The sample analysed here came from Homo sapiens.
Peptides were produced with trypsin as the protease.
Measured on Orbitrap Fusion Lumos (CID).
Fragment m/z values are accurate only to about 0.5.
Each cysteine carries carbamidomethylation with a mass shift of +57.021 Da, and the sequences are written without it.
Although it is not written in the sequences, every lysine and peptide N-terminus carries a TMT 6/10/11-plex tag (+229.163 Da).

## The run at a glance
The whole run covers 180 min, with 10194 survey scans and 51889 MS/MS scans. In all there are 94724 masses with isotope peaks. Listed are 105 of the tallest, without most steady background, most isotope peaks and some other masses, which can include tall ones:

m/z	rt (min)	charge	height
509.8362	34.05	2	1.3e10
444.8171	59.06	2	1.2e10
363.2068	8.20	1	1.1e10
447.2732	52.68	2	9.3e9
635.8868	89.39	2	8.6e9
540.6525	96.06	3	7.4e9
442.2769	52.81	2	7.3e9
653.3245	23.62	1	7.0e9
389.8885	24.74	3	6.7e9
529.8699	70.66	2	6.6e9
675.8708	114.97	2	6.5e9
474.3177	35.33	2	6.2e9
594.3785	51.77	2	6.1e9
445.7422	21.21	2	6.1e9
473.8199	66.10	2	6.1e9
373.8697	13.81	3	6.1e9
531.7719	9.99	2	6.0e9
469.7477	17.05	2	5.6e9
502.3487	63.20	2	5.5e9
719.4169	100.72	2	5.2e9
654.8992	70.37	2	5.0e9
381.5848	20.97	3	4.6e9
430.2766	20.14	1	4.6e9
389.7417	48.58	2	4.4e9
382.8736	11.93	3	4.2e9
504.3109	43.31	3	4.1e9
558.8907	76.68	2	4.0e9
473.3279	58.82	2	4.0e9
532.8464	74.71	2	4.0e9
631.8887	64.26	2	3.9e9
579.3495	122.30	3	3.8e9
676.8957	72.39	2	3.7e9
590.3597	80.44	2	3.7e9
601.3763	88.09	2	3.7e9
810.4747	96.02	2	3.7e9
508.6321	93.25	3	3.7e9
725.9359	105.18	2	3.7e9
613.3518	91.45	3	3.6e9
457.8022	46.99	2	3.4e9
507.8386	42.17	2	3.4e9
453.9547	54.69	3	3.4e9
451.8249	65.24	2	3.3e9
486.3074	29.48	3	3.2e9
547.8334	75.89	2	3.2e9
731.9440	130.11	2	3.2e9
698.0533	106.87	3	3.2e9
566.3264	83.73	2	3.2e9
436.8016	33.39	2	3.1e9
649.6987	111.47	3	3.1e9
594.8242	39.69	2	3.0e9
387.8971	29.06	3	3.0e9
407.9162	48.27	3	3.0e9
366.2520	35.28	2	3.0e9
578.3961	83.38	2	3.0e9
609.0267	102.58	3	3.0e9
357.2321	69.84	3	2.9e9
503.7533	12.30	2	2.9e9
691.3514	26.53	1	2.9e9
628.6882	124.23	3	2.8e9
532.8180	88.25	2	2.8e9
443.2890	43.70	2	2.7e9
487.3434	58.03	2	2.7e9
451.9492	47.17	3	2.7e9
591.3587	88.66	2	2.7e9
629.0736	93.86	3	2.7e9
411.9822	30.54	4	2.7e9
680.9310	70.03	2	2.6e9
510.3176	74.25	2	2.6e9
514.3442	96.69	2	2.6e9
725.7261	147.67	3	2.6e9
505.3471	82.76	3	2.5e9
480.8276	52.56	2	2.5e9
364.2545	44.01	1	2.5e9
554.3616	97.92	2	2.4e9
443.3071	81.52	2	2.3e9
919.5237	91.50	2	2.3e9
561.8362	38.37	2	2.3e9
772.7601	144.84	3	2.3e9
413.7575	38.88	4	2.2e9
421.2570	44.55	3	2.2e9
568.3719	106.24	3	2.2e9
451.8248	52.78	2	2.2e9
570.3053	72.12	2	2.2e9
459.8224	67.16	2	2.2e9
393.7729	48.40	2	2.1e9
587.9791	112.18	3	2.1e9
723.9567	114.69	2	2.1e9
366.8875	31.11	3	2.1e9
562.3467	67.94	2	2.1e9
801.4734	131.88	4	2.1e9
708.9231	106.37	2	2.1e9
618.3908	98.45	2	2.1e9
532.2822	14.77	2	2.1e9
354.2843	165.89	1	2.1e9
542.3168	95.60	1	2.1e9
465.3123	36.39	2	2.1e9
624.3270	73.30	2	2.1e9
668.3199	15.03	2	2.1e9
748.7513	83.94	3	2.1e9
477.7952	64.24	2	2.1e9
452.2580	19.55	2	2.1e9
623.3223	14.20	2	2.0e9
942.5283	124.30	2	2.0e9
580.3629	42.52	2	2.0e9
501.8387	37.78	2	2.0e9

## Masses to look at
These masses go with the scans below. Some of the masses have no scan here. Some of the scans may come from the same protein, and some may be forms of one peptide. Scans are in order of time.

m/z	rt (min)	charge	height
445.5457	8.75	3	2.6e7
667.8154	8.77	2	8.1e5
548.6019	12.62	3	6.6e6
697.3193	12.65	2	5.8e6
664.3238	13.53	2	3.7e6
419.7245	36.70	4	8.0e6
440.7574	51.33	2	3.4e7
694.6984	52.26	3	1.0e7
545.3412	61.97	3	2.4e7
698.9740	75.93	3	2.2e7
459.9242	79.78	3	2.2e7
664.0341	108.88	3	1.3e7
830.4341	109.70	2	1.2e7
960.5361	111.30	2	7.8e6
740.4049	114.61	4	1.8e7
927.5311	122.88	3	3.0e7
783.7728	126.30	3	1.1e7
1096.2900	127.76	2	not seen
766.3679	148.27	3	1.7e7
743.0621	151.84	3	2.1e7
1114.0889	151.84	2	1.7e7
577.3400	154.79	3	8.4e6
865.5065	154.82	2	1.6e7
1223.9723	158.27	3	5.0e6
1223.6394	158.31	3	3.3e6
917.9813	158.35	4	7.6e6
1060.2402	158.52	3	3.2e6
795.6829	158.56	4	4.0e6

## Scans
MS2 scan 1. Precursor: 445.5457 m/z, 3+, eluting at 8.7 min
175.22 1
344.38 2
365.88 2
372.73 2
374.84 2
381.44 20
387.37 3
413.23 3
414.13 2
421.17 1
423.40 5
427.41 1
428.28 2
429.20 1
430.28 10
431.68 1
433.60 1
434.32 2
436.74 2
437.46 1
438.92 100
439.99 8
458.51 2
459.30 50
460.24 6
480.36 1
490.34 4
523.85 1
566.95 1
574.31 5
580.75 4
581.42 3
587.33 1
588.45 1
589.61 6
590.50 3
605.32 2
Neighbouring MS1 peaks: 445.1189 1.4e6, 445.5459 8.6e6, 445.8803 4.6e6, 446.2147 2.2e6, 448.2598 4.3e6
Ions assigned:
- y4, 490.34
- y5, 605.32
- y6 2+, 381.44
- y7 2+, 438.92
- b2, 459.30
- b3, 574.31
- b5 2+, 423.40
- b8 2+, 580.75
- b2 13C, 460.24
Peptide candidates:
1) NDDRDNSNR, almost certain, 99%
Protein: SR-related and CTD-associated factor 4 (SCAF4, O95104)

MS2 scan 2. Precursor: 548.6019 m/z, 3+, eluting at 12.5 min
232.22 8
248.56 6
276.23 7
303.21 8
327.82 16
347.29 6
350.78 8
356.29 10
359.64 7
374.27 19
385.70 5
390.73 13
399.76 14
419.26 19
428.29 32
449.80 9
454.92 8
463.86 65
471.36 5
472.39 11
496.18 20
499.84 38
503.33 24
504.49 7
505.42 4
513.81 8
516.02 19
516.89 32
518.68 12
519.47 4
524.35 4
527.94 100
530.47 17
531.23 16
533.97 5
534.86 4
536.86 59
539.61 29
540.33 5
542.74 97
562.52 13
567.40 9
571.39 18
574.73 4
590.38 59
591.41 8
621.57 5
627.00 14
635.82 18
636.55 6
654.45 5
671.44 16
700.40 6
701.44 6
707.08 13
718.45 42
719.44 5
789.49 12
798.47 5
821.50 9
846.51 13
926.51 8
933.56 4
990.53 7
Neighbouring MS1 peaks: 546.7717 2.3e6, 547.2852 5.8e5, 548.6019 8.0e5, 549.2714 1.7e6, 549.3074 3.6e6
Ions assigned:
- y2, 232.22
- y3, 303.21
- y4, 374.27
- y5, 503.33
- y6, 590.38
- y7, 718.45
- y8, 789.49
- y9, 846.51
- y10, 933.56
- y11, 990.53
- y12 2+, 539.61
- b3, 567.40
- b4, 654.45
- b4 2+, 327.82
- b6, 798.47
- b6 2+, 399.76
- b7 2+, 428.29
- b8, 926.51
- b8 2+, 463.86
- b9 2+, 527.94
- b10 2+, 571.39
- b11 2+, 635.82
- b12 2+, 671.44
- b13 2+, 707.08
- y7-H2O, 700.40
- y7-NH3, 701.44
- y7-H2O 2+, 350.78
- y12-H2O 2+, 530.47
- b7-H2O 2+, 419.26
- b8-H2O 2+, 454.92
- b10-H2O 2+, 562.52
- b11-H2O 2+, 627.00
- y4-H2O or b5 2+, 356.29
- precursor-H2O 3+, 542.74
- y5 13C, 504.49
- y6 13C, 591.41
- y7 13C, 719.44
Peptide candidates:
1) EHASGSGAQSEAAGR, almost certain, 99%
Protein: Nuclear mitotic apparatus protein 1 (NUMA1, Q14980)

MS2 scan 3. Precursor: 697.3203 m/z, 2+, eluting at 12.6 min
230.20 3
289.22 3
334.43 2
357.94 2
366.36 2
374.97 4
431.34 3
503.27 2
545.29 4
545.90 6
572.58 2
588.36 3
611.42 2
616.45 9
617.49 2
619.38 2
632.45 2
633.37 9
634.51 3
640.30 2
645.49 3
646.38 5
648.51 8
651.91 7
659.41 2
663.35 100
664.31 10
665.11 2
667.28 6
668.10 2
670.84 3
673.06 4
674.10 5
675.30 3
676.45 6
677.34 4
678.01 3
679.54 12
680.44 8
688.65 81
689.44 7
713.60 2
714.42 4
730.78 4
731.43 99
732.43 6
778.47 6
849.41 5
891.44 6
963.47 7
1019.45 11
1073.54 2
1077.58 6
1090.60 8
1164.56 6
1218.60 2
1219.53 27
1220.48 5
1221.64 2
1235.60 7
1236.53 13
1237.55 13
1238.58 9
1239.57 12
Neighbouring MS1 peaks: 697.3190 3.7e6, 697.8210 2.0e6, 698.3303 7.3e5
Ions assigned:
- y4, 503.27
- y5, 663.35
- y6, 778.47
- y7, 849.41
- y8, 963.47
- y9, 1077.58
- b2, 431.34
- b3, 545.29
- b4, 616.45
- b5, 731.43
- b6, 891.44
- b7, 1019.45
- b8, 1090.60
- b9, 1219.53
- y5-NH3, 646.38
- b5-NH3, 714.42
- b8-NH3, 1073.54
- a1, 289.22
- a4, 588.36
- precursor-H2O 2+, 688.65
- b4 13C, 617.49
- y5 13C, 664.31
- b5 13C, 732.43
- b9 13C, 1220.48
Peptide candidates:
1) SNNADCQAER, almost certain, 99%
Protein: Tuftelin (TUFT1, Q9NNX1)

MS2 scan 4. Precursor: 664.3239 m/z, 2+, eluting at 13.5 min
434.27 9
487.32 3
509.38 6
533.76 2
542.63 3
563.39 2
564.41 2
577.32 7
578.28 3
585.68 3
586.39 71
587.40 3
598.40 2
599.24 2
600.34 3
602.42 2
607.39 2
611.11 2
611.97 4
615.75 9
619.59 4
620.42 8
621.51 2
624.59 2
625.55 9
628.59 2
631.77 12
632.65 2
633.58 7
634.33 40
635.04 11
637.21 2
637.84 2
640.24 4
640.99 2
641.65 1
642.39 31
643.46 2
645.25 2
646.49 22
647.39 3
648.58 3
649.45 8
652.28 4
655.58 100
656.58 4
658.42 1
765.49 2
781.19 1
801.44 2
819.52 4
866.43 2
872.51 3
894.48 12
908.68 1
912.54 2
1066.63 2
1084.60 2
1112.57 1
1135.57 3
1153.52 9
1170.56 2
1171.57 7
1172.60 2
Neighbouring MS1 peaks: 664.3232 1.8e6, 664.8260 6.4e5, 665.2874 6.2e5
Ions assigned: no assignments
Peptide candidates: no confident match

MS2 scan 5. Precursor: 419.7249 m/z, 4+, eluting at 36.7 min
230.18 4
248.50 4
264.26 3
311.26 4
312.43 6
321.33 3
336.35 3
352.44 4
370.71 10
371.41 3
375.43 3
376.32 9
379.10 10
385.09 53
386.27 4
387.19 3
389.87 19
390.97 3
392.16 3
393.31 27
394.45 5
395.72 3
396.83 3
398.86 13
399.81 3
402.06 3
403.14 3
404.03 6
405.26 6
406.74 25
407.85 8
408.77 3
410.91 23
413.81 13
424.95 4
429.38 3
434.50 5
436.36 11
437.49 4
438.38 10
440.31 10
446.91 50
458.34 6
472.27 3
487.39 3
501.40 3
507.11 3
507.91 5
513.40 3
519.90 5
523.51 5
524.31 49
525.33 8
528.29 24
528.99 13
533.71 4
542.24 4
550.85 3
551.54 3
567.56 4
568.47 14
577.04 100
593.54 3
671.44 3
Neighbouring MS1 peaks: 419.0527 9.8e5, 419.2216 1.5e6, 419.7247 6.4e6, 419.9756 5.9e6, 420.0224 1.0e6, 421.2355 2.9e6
Ions assigned:
- y1, 376.32
- y2, 513.40
- y4 2+, 389.87
- y5 2+, 446.91
- y6 2+, 528.29
- y7 2+, 577.04
- y7 3+, 385.09
- b1, 393.31
- b2, 524.31
- b1 13C, 394.45
- b2 13C, 525.33
Peptide candidates:
1) YMPYNHQHK, almost certain, 99%
Protein: Acyl-CoA (8-3)-desaturase (FADS1, O60427)

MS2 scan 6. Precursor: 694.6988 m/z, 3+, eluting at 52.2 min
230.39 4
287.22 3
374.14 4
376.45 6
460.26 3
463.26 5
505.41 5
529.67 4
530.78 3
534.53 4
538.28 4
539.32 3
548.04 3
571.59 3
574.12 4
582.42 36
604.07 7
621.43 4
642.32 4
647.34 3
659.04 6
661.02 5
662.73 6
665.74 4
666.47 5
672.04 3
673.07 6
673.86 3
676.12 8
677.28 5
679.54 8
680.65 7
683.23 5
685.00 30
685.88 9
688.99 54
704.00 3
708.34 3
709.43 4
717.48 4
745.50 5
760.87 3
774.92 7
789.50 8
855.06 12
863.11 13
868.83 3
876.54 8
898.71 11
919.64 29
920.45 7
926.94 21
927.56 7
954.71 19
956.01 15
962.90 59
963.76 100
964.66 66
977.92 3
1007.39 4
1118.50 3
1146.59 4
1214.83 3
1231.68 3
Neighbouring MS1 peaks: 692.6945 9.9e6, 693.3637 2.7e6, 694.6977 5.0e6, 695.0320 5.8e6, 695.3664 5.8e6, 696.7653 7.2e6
Ions assigned:
- y1, 376.45
- y2, 463.26
- y3, 534.53
- y4, 621.43
- y5, 708.34
- y7, 919.64
- y8 2+, 538.28
- y9 2+, 604.07
- y11 2+, 704.00
- y13 2+, 789.50
- y14 2+, 855.06
- y15 2+, 898.71
- b1, 287.22
- b3, 505.41
- b5, 676.12
- b7, 876.54
- b9 2+, 582.42
- b13 2+, 774.92
- b6-H2O, 745.50
- precursor-H2O 3+, 688.99
- y7 13C, 920.45
Peptide candidates:
1) GSMGNSIMRPNSSASK, almost certain, 99%
Protein: Zinc finger protein 462 (ZNF462, Q96JM2)

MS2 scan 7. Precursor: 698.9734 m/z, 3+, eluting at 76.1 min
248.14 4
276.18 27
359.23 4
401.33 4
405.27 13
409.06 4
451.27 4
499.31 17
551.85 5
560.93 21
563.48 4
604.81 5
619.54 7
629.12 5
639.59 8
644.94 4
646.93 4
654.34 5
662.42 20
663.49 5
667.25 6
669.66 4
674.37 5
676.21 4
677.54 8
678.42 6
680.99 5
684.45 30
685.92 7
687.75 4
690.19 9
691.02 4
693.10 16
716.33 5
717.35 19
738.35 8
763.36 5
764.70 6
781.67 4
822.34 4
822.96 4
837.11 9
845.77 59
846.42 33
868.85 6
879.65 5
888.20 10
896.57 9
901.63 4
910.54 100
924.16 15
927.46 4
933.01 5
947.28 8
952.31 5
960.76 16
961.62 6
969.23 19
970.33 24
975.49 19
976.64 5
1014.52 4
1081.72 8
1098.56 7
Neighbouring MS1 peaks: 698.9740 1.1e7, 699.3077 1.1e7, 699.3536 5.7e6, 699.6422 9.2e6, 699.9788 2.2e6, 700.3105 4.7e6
Ions assigned:
- y2, 276.18
- y3, 405.27
- y8, 970.33
- y9, 1098.56
- y12 2+, 717.35
- y15 2+, 868.85
- b1, 359.23
- b4, 662.42
- b5, 763.36
- b7 2+, 499.31
- b8 2+, 563.48
- b13 2+, 845.77
- b14 2+, 910.54
- b15 2+, 960.76
- y6-H2O, 674.37
- b13-H2O 2+, 837.11
- precursor-H2O 3+, 693.10
- b4 13C, 663.49
Peptide candidates:
1) ESSETPDQFMTADETR, carrying a sodium ion in place of a proton (+21.982 Da) at an undetermined site, highly likely, 90%
Protein: CD44 antigen (CD44, P16070)

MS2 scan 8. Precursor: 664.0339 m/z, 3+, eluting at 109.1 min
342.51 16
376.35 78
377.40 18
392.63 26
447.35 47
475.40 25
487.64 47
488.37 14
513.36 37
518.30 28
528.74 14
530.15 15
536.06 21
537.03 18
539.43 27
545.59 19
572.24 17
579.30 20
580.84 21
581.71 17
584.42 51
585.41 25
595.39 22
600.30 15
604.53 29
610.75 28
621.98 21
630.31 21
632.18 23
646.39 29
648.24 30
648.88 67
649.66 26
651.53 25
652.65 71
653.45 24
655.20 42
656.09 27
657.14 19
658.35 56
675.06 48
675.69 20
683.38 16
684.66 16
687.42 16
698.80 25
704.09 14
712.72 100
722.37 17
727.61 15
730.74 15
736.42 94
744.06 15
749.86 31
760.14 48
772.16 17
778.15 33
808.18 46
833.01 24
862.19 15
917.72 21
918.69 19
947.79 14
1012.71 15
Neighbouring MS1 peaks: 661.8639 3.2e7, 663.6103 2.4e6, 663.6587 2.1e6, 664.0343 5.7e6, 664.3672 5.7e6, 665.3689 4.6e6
Ions assigned:
- y1, 376.35
- y2, 513.36
- y3, 584.42
- y4, 683.38
- y4 2+, 342.51
- b6 2+, 487.64
- b7 2+, 545.59
- b8 2+, 580.84
- b10 2+, 704.09
- b12 2+, 808.18
- precursor-H2O 3+, 658.35
- y1 13C, 377.40
- y3 13C, 585.41
Peptide candidates:
1) QQFNNLDAFVAHK, highly likely, 90%
Protein: Zinc finger protein 64 (ZFP64, Q9NTW7)

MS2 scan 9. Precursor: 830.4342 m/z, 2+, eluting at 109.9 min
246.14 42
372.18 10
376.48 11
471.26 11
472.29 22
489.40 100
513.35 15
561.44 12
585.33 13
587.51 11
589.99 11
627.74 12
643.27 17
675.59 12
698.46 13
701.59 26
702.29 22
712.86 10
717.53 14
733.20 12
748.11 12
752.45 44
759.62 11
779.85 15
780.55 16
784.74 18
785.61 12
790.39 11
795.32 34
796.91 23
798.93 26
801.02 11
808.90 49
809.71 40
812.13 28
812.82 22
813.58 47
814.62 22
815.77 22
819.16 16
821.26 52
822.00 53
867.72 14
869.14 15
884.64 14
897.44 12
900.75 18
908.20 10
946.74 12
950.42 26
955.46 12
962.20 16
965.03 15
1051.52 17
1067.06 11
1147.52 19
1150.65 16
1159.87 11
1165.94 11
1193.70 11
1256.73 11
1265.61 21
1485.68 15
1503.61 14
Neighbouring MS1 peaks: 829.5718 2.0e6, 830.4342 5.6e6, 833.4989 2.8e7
Ions assigned:
- y8, 962.20
- y10, 1147.52
- b3, 513.35
- b5, 698.46
- b6, 884.64
- b10, 1256.73
- b12, 1485.68
- a2, 372.18
- precursor-H2O 2+, 821.26
Peptide candidates:
1) GLINAWTAAENDR, almost certain, 99%
Protein: EGF-like repeat and discoidin I-like domain-containing protein 3 (EDIL3, O43854)

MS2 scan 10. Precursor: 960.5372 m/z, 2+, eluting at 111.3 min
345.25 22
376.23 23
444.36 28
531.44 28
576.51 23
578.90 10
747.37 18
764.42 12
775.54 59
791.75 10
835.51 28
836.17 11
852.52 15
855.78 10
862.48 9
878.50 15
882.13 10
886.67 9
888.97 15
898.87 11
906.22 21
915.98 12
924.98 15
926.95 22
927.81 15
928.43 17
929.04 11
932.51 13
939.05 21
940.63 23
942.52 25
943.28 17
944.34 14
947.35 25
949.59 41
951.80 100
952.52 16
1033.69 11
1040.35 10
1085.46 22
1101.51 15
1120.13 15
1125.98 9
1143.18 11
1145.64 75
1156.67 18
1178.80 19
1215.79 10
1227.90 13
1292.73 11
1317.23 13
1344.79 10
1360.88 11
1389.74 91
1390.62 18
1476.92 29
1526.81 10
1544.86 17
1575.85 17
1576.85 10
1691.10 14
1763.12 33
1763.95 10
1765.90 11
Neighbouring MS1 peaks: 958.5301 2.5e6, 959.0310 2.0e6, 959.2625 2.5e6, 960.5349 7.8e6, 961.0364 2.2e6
Ions assigned:
- y1, 376.23
- y3, 576.51
- y5, 764.42
- y6, 835.51
- y7, 949.59
- y9, 1145.64
- y10, 1292.73
- y11, 1389.74
- y12, 1476.92
- y13, 1575.85
- b1, 345.25
- b2, 444.36
- b3, 531.44
- b5, 775.54
- b8, 1085.46
- b9, 1156.67
- b11, 1344.79
- b13, 1544.86
- y7-NH3, 932.51
- b13-H2O, 1526.81
- a5 or y5-NH3, 747.37
- precursor-H2O 2+, 951.80
- y11 13C, 1390.62
- y13 13C, 1576.85
Peptide candidates:
1) DVSPFPVNAGMTVK, almost certain, 99%
Protein: Dedicator of cytokinesis protein 9 (DOCK9, Q9BZ29)

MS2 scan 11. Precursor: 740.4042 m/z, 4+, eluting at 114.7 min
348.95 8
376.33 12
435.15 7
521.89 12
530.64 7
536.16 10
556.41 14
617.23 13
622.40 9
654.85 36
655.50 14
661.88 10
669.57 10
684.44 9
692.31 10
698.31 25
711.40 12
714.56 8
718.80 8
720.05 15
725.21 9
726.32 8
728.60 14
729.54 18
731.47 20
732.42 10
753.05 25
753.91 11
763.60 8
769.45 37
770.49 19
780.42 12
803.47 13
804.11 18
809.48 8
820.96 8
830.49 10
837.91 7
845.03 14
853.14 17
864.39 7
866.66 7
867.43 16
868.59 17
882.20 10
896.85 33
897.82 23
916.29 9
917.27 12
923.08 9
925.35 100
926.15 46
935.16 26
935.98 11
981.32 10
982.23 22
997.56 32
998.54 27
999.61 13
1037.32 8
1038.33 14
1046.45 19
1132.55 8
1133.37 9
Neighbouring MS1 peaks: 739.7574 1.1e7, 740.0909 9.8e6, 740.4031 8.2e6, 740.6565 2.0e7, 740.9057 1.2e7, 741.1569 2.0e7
Ions assigned:
- y6 2+, 348.95
- y11 2+, 753.05
- y12 2+, 803.47
- y13 2+, 853.14
- y15 2+, 925.35
- y15 3+, 617.23
- y16 3+, 654.85
- y17 2+, 1046.45
- b4, 622.40
- b5, 769.45
- b6, 868.59
- b7, 997.56
- b17 2+, 1132.55
- y17-H2O 2+, 1037.32
- b12-H2O 2+, 718.80
- y14 2+ or b21 3+, 896.85
- b5 13C, 770.49
Peptide candidates:
1) MGFGFVEIGSVTPKPQEGNPRPR, almost certain, 99%
Protein: Dihydroorotate dehydrogenase (quinone), mitochondrial (DHODH, Q02127)

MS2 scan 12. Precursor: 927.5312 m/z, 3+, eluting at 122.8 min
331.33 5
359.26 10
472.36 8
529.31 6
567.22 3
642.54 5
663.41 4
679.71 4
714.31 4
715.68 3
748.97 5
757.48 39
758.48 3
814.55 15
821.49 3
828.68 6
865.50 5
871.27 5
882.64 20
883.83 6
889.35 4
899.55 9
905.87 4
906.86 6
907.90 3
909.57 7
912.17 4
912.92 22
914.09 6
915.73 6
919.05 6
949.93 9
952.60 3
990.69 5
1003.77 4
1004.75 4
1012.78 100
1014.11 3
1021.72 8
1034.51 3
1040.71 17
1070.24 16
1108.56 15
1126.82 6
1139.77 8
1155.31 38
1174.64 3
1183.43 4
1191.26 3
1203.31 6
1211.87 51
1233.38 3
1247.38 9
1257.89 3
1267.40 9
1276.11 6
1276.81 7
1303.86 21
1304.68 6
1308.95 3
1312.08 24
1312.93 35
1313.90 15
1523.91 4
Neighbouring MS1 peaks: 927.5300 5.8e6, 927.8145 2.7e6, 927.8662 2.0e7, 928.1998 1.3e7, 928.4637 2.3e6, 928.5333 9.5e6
Ions assigned:
- y9, 882.64
- y13 2+, 663.41
- y16 2+, 821.49
- y17 2+, 871.27
- y20 2+, 1012.78
- y21 2+, 1070.24
- y22 2+, 1126.82
- y23 2+, 1155.31
- b2, 472.36
- b3, 529.31
- b4, 642.54
- b5, 757.48
- b6, 814.55
- b8, 1040.71
- b9, 1139.77
- b14 2+, 828.68
- b16 2+, 949.93
- b21 2+, 1183.43
- b23 2+, 1247.38
- b24 2+, 1303.86
- y9-NH3, 865.50
- y10-NH3, 1021.72
- y15-NH3, 1523.91
- b7-H2O, 909.57
- a1, 331.33
- a7, 899.55
- y3 or b1, 359.26
- y24 2+ or b22 2+, 1211.87
- b5 13C, 758.48
- y9 13C, 883.83
Peptide candidates:
1) ELGIDGLIVTNTTVSRPAGLQGALR, almost certain, 99%
Protein: Dihydroorotate dehydrogenase (quinone), mitochondrial (DHODH, Q02127)

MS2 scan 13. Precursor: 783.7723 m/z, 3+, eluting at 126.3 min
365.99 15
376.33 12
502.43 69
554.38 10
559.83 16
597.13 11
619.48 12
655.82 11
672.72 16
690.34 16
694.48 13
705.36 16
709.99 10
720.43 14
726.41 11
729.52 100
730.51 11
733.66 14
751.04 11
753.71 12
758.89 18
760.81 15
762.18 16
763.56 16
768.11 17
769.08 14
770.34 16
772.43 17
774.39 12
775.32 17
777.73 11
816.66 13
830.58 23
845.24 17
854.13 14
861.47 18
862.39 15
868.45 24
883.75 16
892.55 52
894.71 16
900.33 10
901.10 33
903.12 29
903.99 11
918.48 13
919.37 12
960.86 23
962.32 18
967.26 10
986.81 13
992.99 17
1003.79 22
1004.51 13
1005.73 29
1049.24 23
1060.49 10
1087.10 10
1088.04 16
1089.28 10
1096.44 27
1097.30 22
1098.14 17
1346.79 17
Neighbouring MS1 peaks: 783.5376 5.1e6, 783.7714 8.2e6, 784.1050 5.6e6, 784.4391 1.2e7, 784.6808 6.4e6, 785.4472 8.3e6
Ions assigned:
- y1, 376.33
- y6, 1003.79
- y6 2+, 502.43
- y10 2+, 729.52
- y12 2+, 830.58
- y14 2+, 960.86
- y15 2+, 1004.51
- b4, 690.34
- b6, 892.55
- b7, 1005.73
- b10, 1346.79
Peptide candidates:
1) LSLFSDLPEDTELQRK, almost certain, 99%
Protein: Rhotekin (RTKN, Q9BST9)

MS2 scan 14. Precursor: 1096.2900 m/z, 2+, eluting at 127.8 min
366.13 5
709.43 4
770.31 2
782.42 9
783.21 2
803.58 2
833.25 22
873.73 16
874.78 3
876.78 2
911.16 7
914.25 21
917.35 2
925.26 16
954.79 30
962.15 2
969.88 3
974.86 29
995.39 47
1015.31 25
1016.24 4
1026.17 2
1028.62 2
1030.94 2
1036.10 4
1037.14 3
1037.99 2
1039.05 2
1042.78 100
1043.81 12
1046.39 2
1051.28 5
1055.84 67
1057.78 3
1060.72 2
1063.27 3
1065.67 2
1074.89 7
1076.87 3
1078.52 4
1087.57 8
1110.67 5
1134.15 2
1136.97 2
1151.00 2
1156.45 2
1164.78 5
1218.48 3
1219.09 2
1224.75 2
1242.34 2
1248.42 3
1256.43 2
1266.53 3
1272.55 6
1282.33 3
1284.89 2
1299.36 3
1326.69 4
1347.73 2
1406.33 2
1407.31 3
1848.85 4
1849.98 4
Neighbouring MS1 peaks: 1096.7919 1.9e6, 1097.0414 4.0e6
Ions assigned: no assignments
Peptide candidates: unassigned

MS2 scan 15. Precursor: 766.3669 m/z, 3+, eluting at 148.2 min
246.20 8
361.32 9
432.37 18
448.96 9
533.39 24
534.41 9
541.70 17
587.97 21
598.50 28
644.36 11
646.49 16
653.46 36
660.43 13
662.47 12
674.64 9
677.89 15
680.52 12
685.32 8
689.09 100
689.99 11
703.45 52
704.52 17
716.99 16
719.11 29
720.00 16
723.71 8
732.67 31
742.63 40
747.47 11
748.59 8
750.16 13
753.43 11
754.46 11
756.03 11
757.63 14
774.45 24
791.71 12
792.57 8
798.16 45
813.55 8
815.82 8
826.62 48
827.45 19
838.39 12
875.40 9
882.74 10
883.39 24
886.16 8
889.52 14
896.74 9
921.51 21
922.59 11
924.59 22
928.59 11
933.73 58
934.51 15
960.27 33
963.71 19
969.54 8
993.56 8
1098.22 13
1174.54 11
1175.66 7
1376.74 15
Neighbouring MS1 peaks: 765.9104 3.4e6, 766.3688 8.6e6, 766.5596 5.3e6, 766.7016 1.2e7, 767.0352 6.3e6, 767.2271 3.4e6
Ions assigned: no assignments
Peptide candidates: no reliable match

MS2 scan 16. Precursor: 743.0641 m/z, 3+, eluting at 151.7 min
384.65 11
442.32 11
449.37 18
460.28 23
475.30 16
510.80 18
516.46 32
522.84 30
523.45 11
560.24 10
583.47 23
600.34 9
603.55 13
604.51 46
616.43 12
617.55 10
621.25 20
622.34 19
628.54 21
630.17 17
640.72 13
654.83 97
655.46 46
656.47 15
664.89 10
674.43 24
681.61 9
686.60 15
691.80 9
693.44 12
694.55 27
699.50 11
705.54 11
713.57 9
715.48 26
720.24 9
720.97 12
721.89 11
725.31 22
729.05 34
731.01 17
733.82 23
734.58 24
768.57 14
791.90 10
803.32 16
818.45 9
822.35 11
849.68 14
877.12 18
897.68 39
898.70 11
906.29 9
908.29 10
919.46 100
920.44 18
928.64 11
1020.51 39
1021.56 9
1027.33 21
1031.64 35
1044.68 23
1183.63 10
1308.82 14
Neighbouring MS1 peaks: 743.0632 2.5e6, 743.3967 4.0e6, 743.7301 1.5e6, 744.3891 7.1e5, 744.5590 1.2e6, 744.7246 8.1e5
Ions assigned:
- y3, 475.30
- y4, 622.34
- y5, 693.44
- y7, 919.46
- y7 2+, 460.28
- y8, 1020.51
- y8 2+, 510.80
- y9, 1183.63
- b5, 655.46
- b6, 768.57
- b7, 897.68
- b8, 1044.68
- b8 2+, 522.84
- b9 2+, 604.51
- b10, 1308.82
- b10 2+, 654.83
- b14 2+, 877.12
- b16 2+, 1027.33
- b11-H2O 2+, 694.55
- y6 or y13 2+, 822.35
- b5 13C, 656.47
- b7 13C, 898.70
- y7 13C, 920.44
- y8 13C, 1021.56
Peptide candidates:
1) AGLLALEFYTPEAFNWR, almost certain, 99%
Protein: Dipeptidyl peptidase 3 (DPP3, Q9NY33)

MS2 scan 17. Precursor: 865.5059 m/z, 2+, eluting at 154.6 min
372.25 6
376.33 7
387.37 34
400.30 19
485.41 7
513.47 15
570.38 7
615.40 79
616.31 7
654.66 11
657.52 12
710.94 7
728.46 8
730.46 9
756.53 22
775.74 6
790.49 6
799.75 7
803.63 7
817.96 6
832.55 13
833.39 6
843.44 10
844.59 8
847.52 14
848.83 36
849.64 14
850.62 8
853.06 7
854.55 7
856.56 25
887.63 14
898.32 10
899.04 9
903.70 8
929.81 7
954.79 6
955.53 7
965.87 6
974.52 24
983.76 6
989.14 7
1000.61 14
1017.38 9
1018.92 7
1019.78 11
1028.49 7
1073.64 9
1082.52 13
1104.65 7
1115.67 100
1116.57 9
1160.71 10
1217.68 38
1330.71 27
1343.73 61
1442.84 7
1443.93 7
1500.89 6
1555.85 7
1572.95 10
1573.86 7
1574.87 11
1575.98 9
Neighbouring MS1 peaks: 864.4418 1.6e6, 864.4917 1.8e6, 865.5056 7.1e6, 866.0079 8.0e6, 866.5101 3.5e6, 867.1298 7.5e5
Ions assigned:
- y3, 387.37
- y5, 615.40
- y6, 730.46
- y7, 843.44
- y8, 974.52
- y9, 1073.64
- y10, 1160.71
- y11, 1217.68
- y12, 1330.71
- b2, 400.30
- b3, 513.47
- b4, 570.38
- b5, 657.52
- b6, 756.53
- b7, 887.63
- b8, 1000.61
- b9, 1115.67
- b11, 1343.73
- b12, 1442.84
- b13, 1555.85
- a2, 372.25
- a3, 485.41
- a6, 728.46
- precursor-H2O 2+, 856.56
- y5 13C, 616.31
- b9 13C, 1116.57
Peptide candidates:
1) GLLGSVMLDLDVLR, almost certain, 99%
Protein: Mitochondrial ribosome-associated GTPase 1 (MTG1, Q9BT17)

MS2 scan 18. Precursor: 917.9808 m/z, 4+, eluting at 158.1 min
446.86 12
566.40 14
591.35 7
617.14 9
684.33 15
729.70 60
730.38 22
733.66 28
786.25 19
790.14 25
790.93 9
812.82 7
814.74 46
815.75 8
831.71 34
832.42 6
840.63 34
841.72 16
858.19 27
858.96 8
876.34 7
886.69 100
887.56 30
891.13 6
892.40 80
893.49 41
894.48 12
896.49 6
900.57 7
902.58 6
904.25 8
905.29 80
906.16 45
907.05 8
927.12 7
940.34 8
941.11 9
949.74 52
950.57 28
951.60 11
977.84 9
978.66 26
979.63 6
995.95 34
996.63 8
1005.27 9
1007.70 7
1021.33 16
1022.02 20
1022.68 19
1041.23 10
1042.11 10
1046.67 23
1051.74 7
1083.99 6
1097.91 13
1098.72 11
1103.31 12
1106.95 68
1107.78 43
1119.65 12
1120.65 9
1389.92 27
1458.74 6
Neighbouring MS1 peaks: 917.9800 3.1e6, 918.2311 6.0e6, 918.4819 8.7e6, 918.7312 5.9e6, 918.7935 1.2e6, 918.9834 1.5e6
Ions assigned:
- y7, 892.40
- y7 2+, 446.86
- y8, 1005.27
- y9, 1119.65
- y13 2+, 729.70
- y15 2+, 814.74
- y16 2+, 858.19
- y17 2+, 886.69
- y19 2+, 995.95
- b3, 591.35
- b7, 1051.74
- b12 2+, 790.14
- b13 2+, 840.63
- b15 2+, 949.74
- b17 2+, 1022.02
- b19 2+, 1106.95
- b18-H2O 2+, 1041.23
- y7 13C, 893.49
- y9 13C, 1120.65
Peptide candidates:
1) FLTPDFTSLDVLTFAGSGIPAGINIPNYDDLR, highly likely, 90%
Protein: Dipeptidyl peptidase 3 (DPP3, Q9NY33)

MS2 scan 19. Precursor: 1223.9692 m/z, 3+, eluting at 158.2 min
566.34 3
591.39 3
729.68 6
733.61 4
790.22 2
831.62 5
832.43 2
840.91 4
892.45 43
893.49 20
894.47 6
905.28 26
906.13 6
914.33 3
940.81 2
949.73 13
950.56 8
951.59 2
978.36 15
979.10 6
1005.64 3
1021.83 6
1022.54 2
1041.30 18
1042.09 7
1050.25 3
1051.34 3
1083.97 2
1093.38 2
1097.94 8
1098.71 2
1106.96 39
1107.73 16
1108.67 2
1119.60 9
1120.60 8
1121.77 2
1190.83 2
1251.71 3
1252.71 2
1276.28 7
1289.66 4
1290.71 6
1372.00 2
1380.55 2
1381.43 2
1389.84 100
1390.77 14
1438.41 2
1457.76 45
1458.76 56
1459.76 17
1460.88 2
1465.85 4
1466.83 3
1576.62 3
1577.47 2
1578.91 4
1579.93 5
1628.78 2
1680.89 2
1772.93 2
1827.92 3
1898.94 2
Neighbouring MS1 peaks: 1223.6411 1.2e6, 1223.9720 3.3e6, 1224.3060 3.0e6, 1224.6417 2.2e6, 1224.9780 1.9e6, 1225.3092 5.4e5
Ions assigned: no assignments
Peptide candidates: no peptide assigned

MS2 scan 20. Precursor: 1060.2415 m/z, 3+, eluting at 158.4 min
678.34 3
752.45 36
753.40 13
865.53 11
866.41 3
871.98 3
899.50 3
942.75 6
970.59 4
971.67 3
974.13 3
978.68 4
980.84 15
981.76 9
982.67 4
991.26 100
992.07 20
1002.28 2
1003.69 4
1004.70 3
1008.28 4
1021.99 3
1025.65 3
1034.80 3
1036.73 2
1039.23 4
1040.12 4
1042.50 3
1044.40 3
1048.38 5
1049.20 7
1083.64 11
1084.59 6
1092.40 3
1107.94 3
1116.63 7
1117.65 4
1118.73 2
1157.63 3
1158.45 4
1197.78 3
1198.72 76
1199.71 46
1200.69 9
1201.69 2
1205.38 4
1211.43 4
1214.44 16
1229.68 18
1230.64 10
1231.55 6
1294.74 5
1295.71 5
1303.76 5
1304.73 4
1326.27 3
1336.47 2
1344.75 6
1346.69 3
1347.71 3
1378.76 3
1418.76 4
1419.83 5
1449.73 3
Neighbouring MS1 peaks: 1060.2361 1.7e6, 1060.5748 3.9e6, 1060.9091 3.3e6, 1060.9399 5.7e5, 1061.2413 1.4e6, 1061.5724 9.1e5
Ions assigned:
- y6, 752.45
- y7, 865.53
- y11, 1303.76
- y18 2+, 991.26
- b7, 899.50
- b8, 970.59
- b9, 1083.64
- b10, 1198.72
- b22 2+, 1214.44
- y6 13C, 753.40
- y7 13C, 866.41
- b9 13C, 1084.59
- b10 13C, 1199.71
- y11 13C, 1304.73
Peptide candidates:
1) LAASVLDALDPPGPTLDPLDLLPYSETR, highly likely, 90%
Protein: Zinc finger CCCH domain-containing protein 7B (ZC3H7B, Q9UGR2)

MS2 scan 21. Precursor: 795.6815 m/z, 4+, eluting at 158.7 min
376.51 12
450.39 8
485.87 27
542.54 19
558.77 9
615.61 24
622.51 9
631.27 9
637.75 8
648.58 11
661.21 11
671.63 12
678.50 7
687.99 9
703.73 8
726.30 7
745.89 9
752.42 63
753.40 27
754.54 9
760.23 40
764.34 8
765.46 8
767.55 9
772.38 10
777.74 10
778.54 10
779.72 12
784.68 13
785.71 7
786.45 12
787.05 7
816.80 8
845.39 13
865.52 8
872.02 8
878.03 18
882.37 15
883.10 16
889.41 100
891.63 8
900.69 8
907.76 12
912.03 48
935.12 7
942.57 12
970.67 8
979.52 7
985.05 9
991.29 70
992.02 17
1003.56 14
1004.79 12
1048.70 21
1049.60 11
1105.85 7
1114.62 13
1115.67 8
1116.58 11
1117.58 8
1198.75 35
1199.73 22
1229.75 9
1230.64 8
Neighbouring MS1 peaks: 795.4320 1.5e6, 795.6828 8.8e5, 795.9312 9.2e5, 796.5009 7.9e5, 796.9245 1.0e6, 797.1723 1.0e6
Ions assigned:
- y6, 752.42
- y14 2+, 816.80
- y18 2+, 991.29
- y19 2+, 1048.70
- b5, 671.63
- b6, 784.68
- b8, 970.67
- b10, 1198.75
- y7 or y15 2+, 865.52
- y17 2+ or a8, 942.57
- y6 13C, 753.40
- b6 13C, 785.71
- b10 13C, 1199.73
Peptide candidates:
1) LAASVLDALDPPGPTLDPLDLLPYSETR as its M+1 isotope, highly likely, 90%
Protein: Zinc finger CCCH domain-containing protein 7B (ZC3H7B, Q9UGR2)

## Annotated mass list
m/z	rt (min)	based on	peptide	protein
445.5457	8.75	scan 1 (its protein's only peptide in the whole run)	NDDRDNSNR	SCAF4 (rests on one peptide)
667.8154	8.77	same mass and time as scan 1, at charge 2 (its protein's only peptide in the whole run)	NDDRDNSNR	SCAF4 (rests on one peptide)
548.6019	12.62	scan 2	EHASGSGAQSEAAGR	NUMA1
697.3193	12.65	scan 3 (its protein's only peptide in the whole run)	SNNADCQAER	TUFT1 (rests on one peptide)
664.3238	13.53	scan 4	not assigned	-
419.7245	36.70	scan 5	YMPYNHQHK	FADS1
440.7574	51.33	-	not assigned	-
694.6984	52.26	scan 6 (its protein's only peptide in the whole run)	GSMGNSIMRPNSSASK	ZNF462 (rests on one peptide)
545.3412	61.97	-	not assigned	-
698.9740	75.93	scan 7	ESSETPDQFMTADETR + a sodium ion in place of a proton (+21.982 Da) (site open)	CD44
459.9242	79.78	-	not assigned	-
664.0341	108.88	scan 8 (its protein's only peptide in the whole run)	QQFNNLDAFVAHK	ZFP64 (rests on one peptide)
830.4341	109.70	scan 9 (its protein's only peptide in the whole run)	GLINAWTAAENDR	EDIL3 (rests on one peptide)
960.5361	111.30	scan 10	DVSPFPVNAGMTVK	DOCK9
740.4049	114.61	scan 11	MGFGFVEIGSVTPKPQEGNPRPR	DHODH
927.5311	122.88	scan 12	ELGIDGLIVTNTTVSRPAGLQGALR	DHODH
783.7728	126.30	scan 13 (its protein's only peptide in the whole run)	LSLFSDLPEDTELQRK	RTKN (rests on one peptide)
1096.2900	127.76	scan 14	not assigned	-
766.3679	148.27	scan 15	not assigned	-
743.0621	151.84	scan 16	AGLLALEFYTPEAFNWR	DPP3
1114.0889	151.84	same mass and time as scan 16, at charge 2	AGLLALEFYTPEAFNWR	DPP3
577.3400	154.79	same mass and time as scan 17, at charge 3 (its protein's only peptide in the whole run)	GLLGSVMLDLDVLR	MTG1 (rests on one peptide)
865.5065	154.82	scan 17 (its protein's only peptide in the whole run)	GLLGSVMLDLDVLR	MTG1 (rests on one peptide)
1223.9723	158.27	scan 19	not assigned	-
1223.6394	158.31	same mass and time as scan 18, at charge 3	FLTPDFTSLDVLTFAGSGIPAGINIPNYDDLR	DPP3
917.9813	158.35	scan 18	FLTPDFTSLDVLTFAGSGIPAGINIPNYDDLR	DPP3
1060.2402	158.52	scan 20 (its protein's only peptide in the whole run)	LAASVLDALDPPGPTLDPLDLLPYSETR	ZC3H7B (rests on one peptide)
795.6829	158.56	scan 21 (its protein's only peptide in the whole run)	LAASVLDALDPPGPTLDPLDLLPYSETR as its M+1 isotope	ZC3H7B (rests on one peptide)

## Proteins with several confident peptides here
- Scans 11 and 12: 2 peptides of Dihydroorotate dehydrogenase (quinone), mitochondrial (DHODH, Q02127). These scans cover residues 110-132 and 273-297 of its 395 residues.
- Scans 16 and 18: 2 peptides of Dipeptidyl peptidase 3 (DPP3, Q9NY33). These scans cover residues 368-399 and 549-565 of its 737 residues.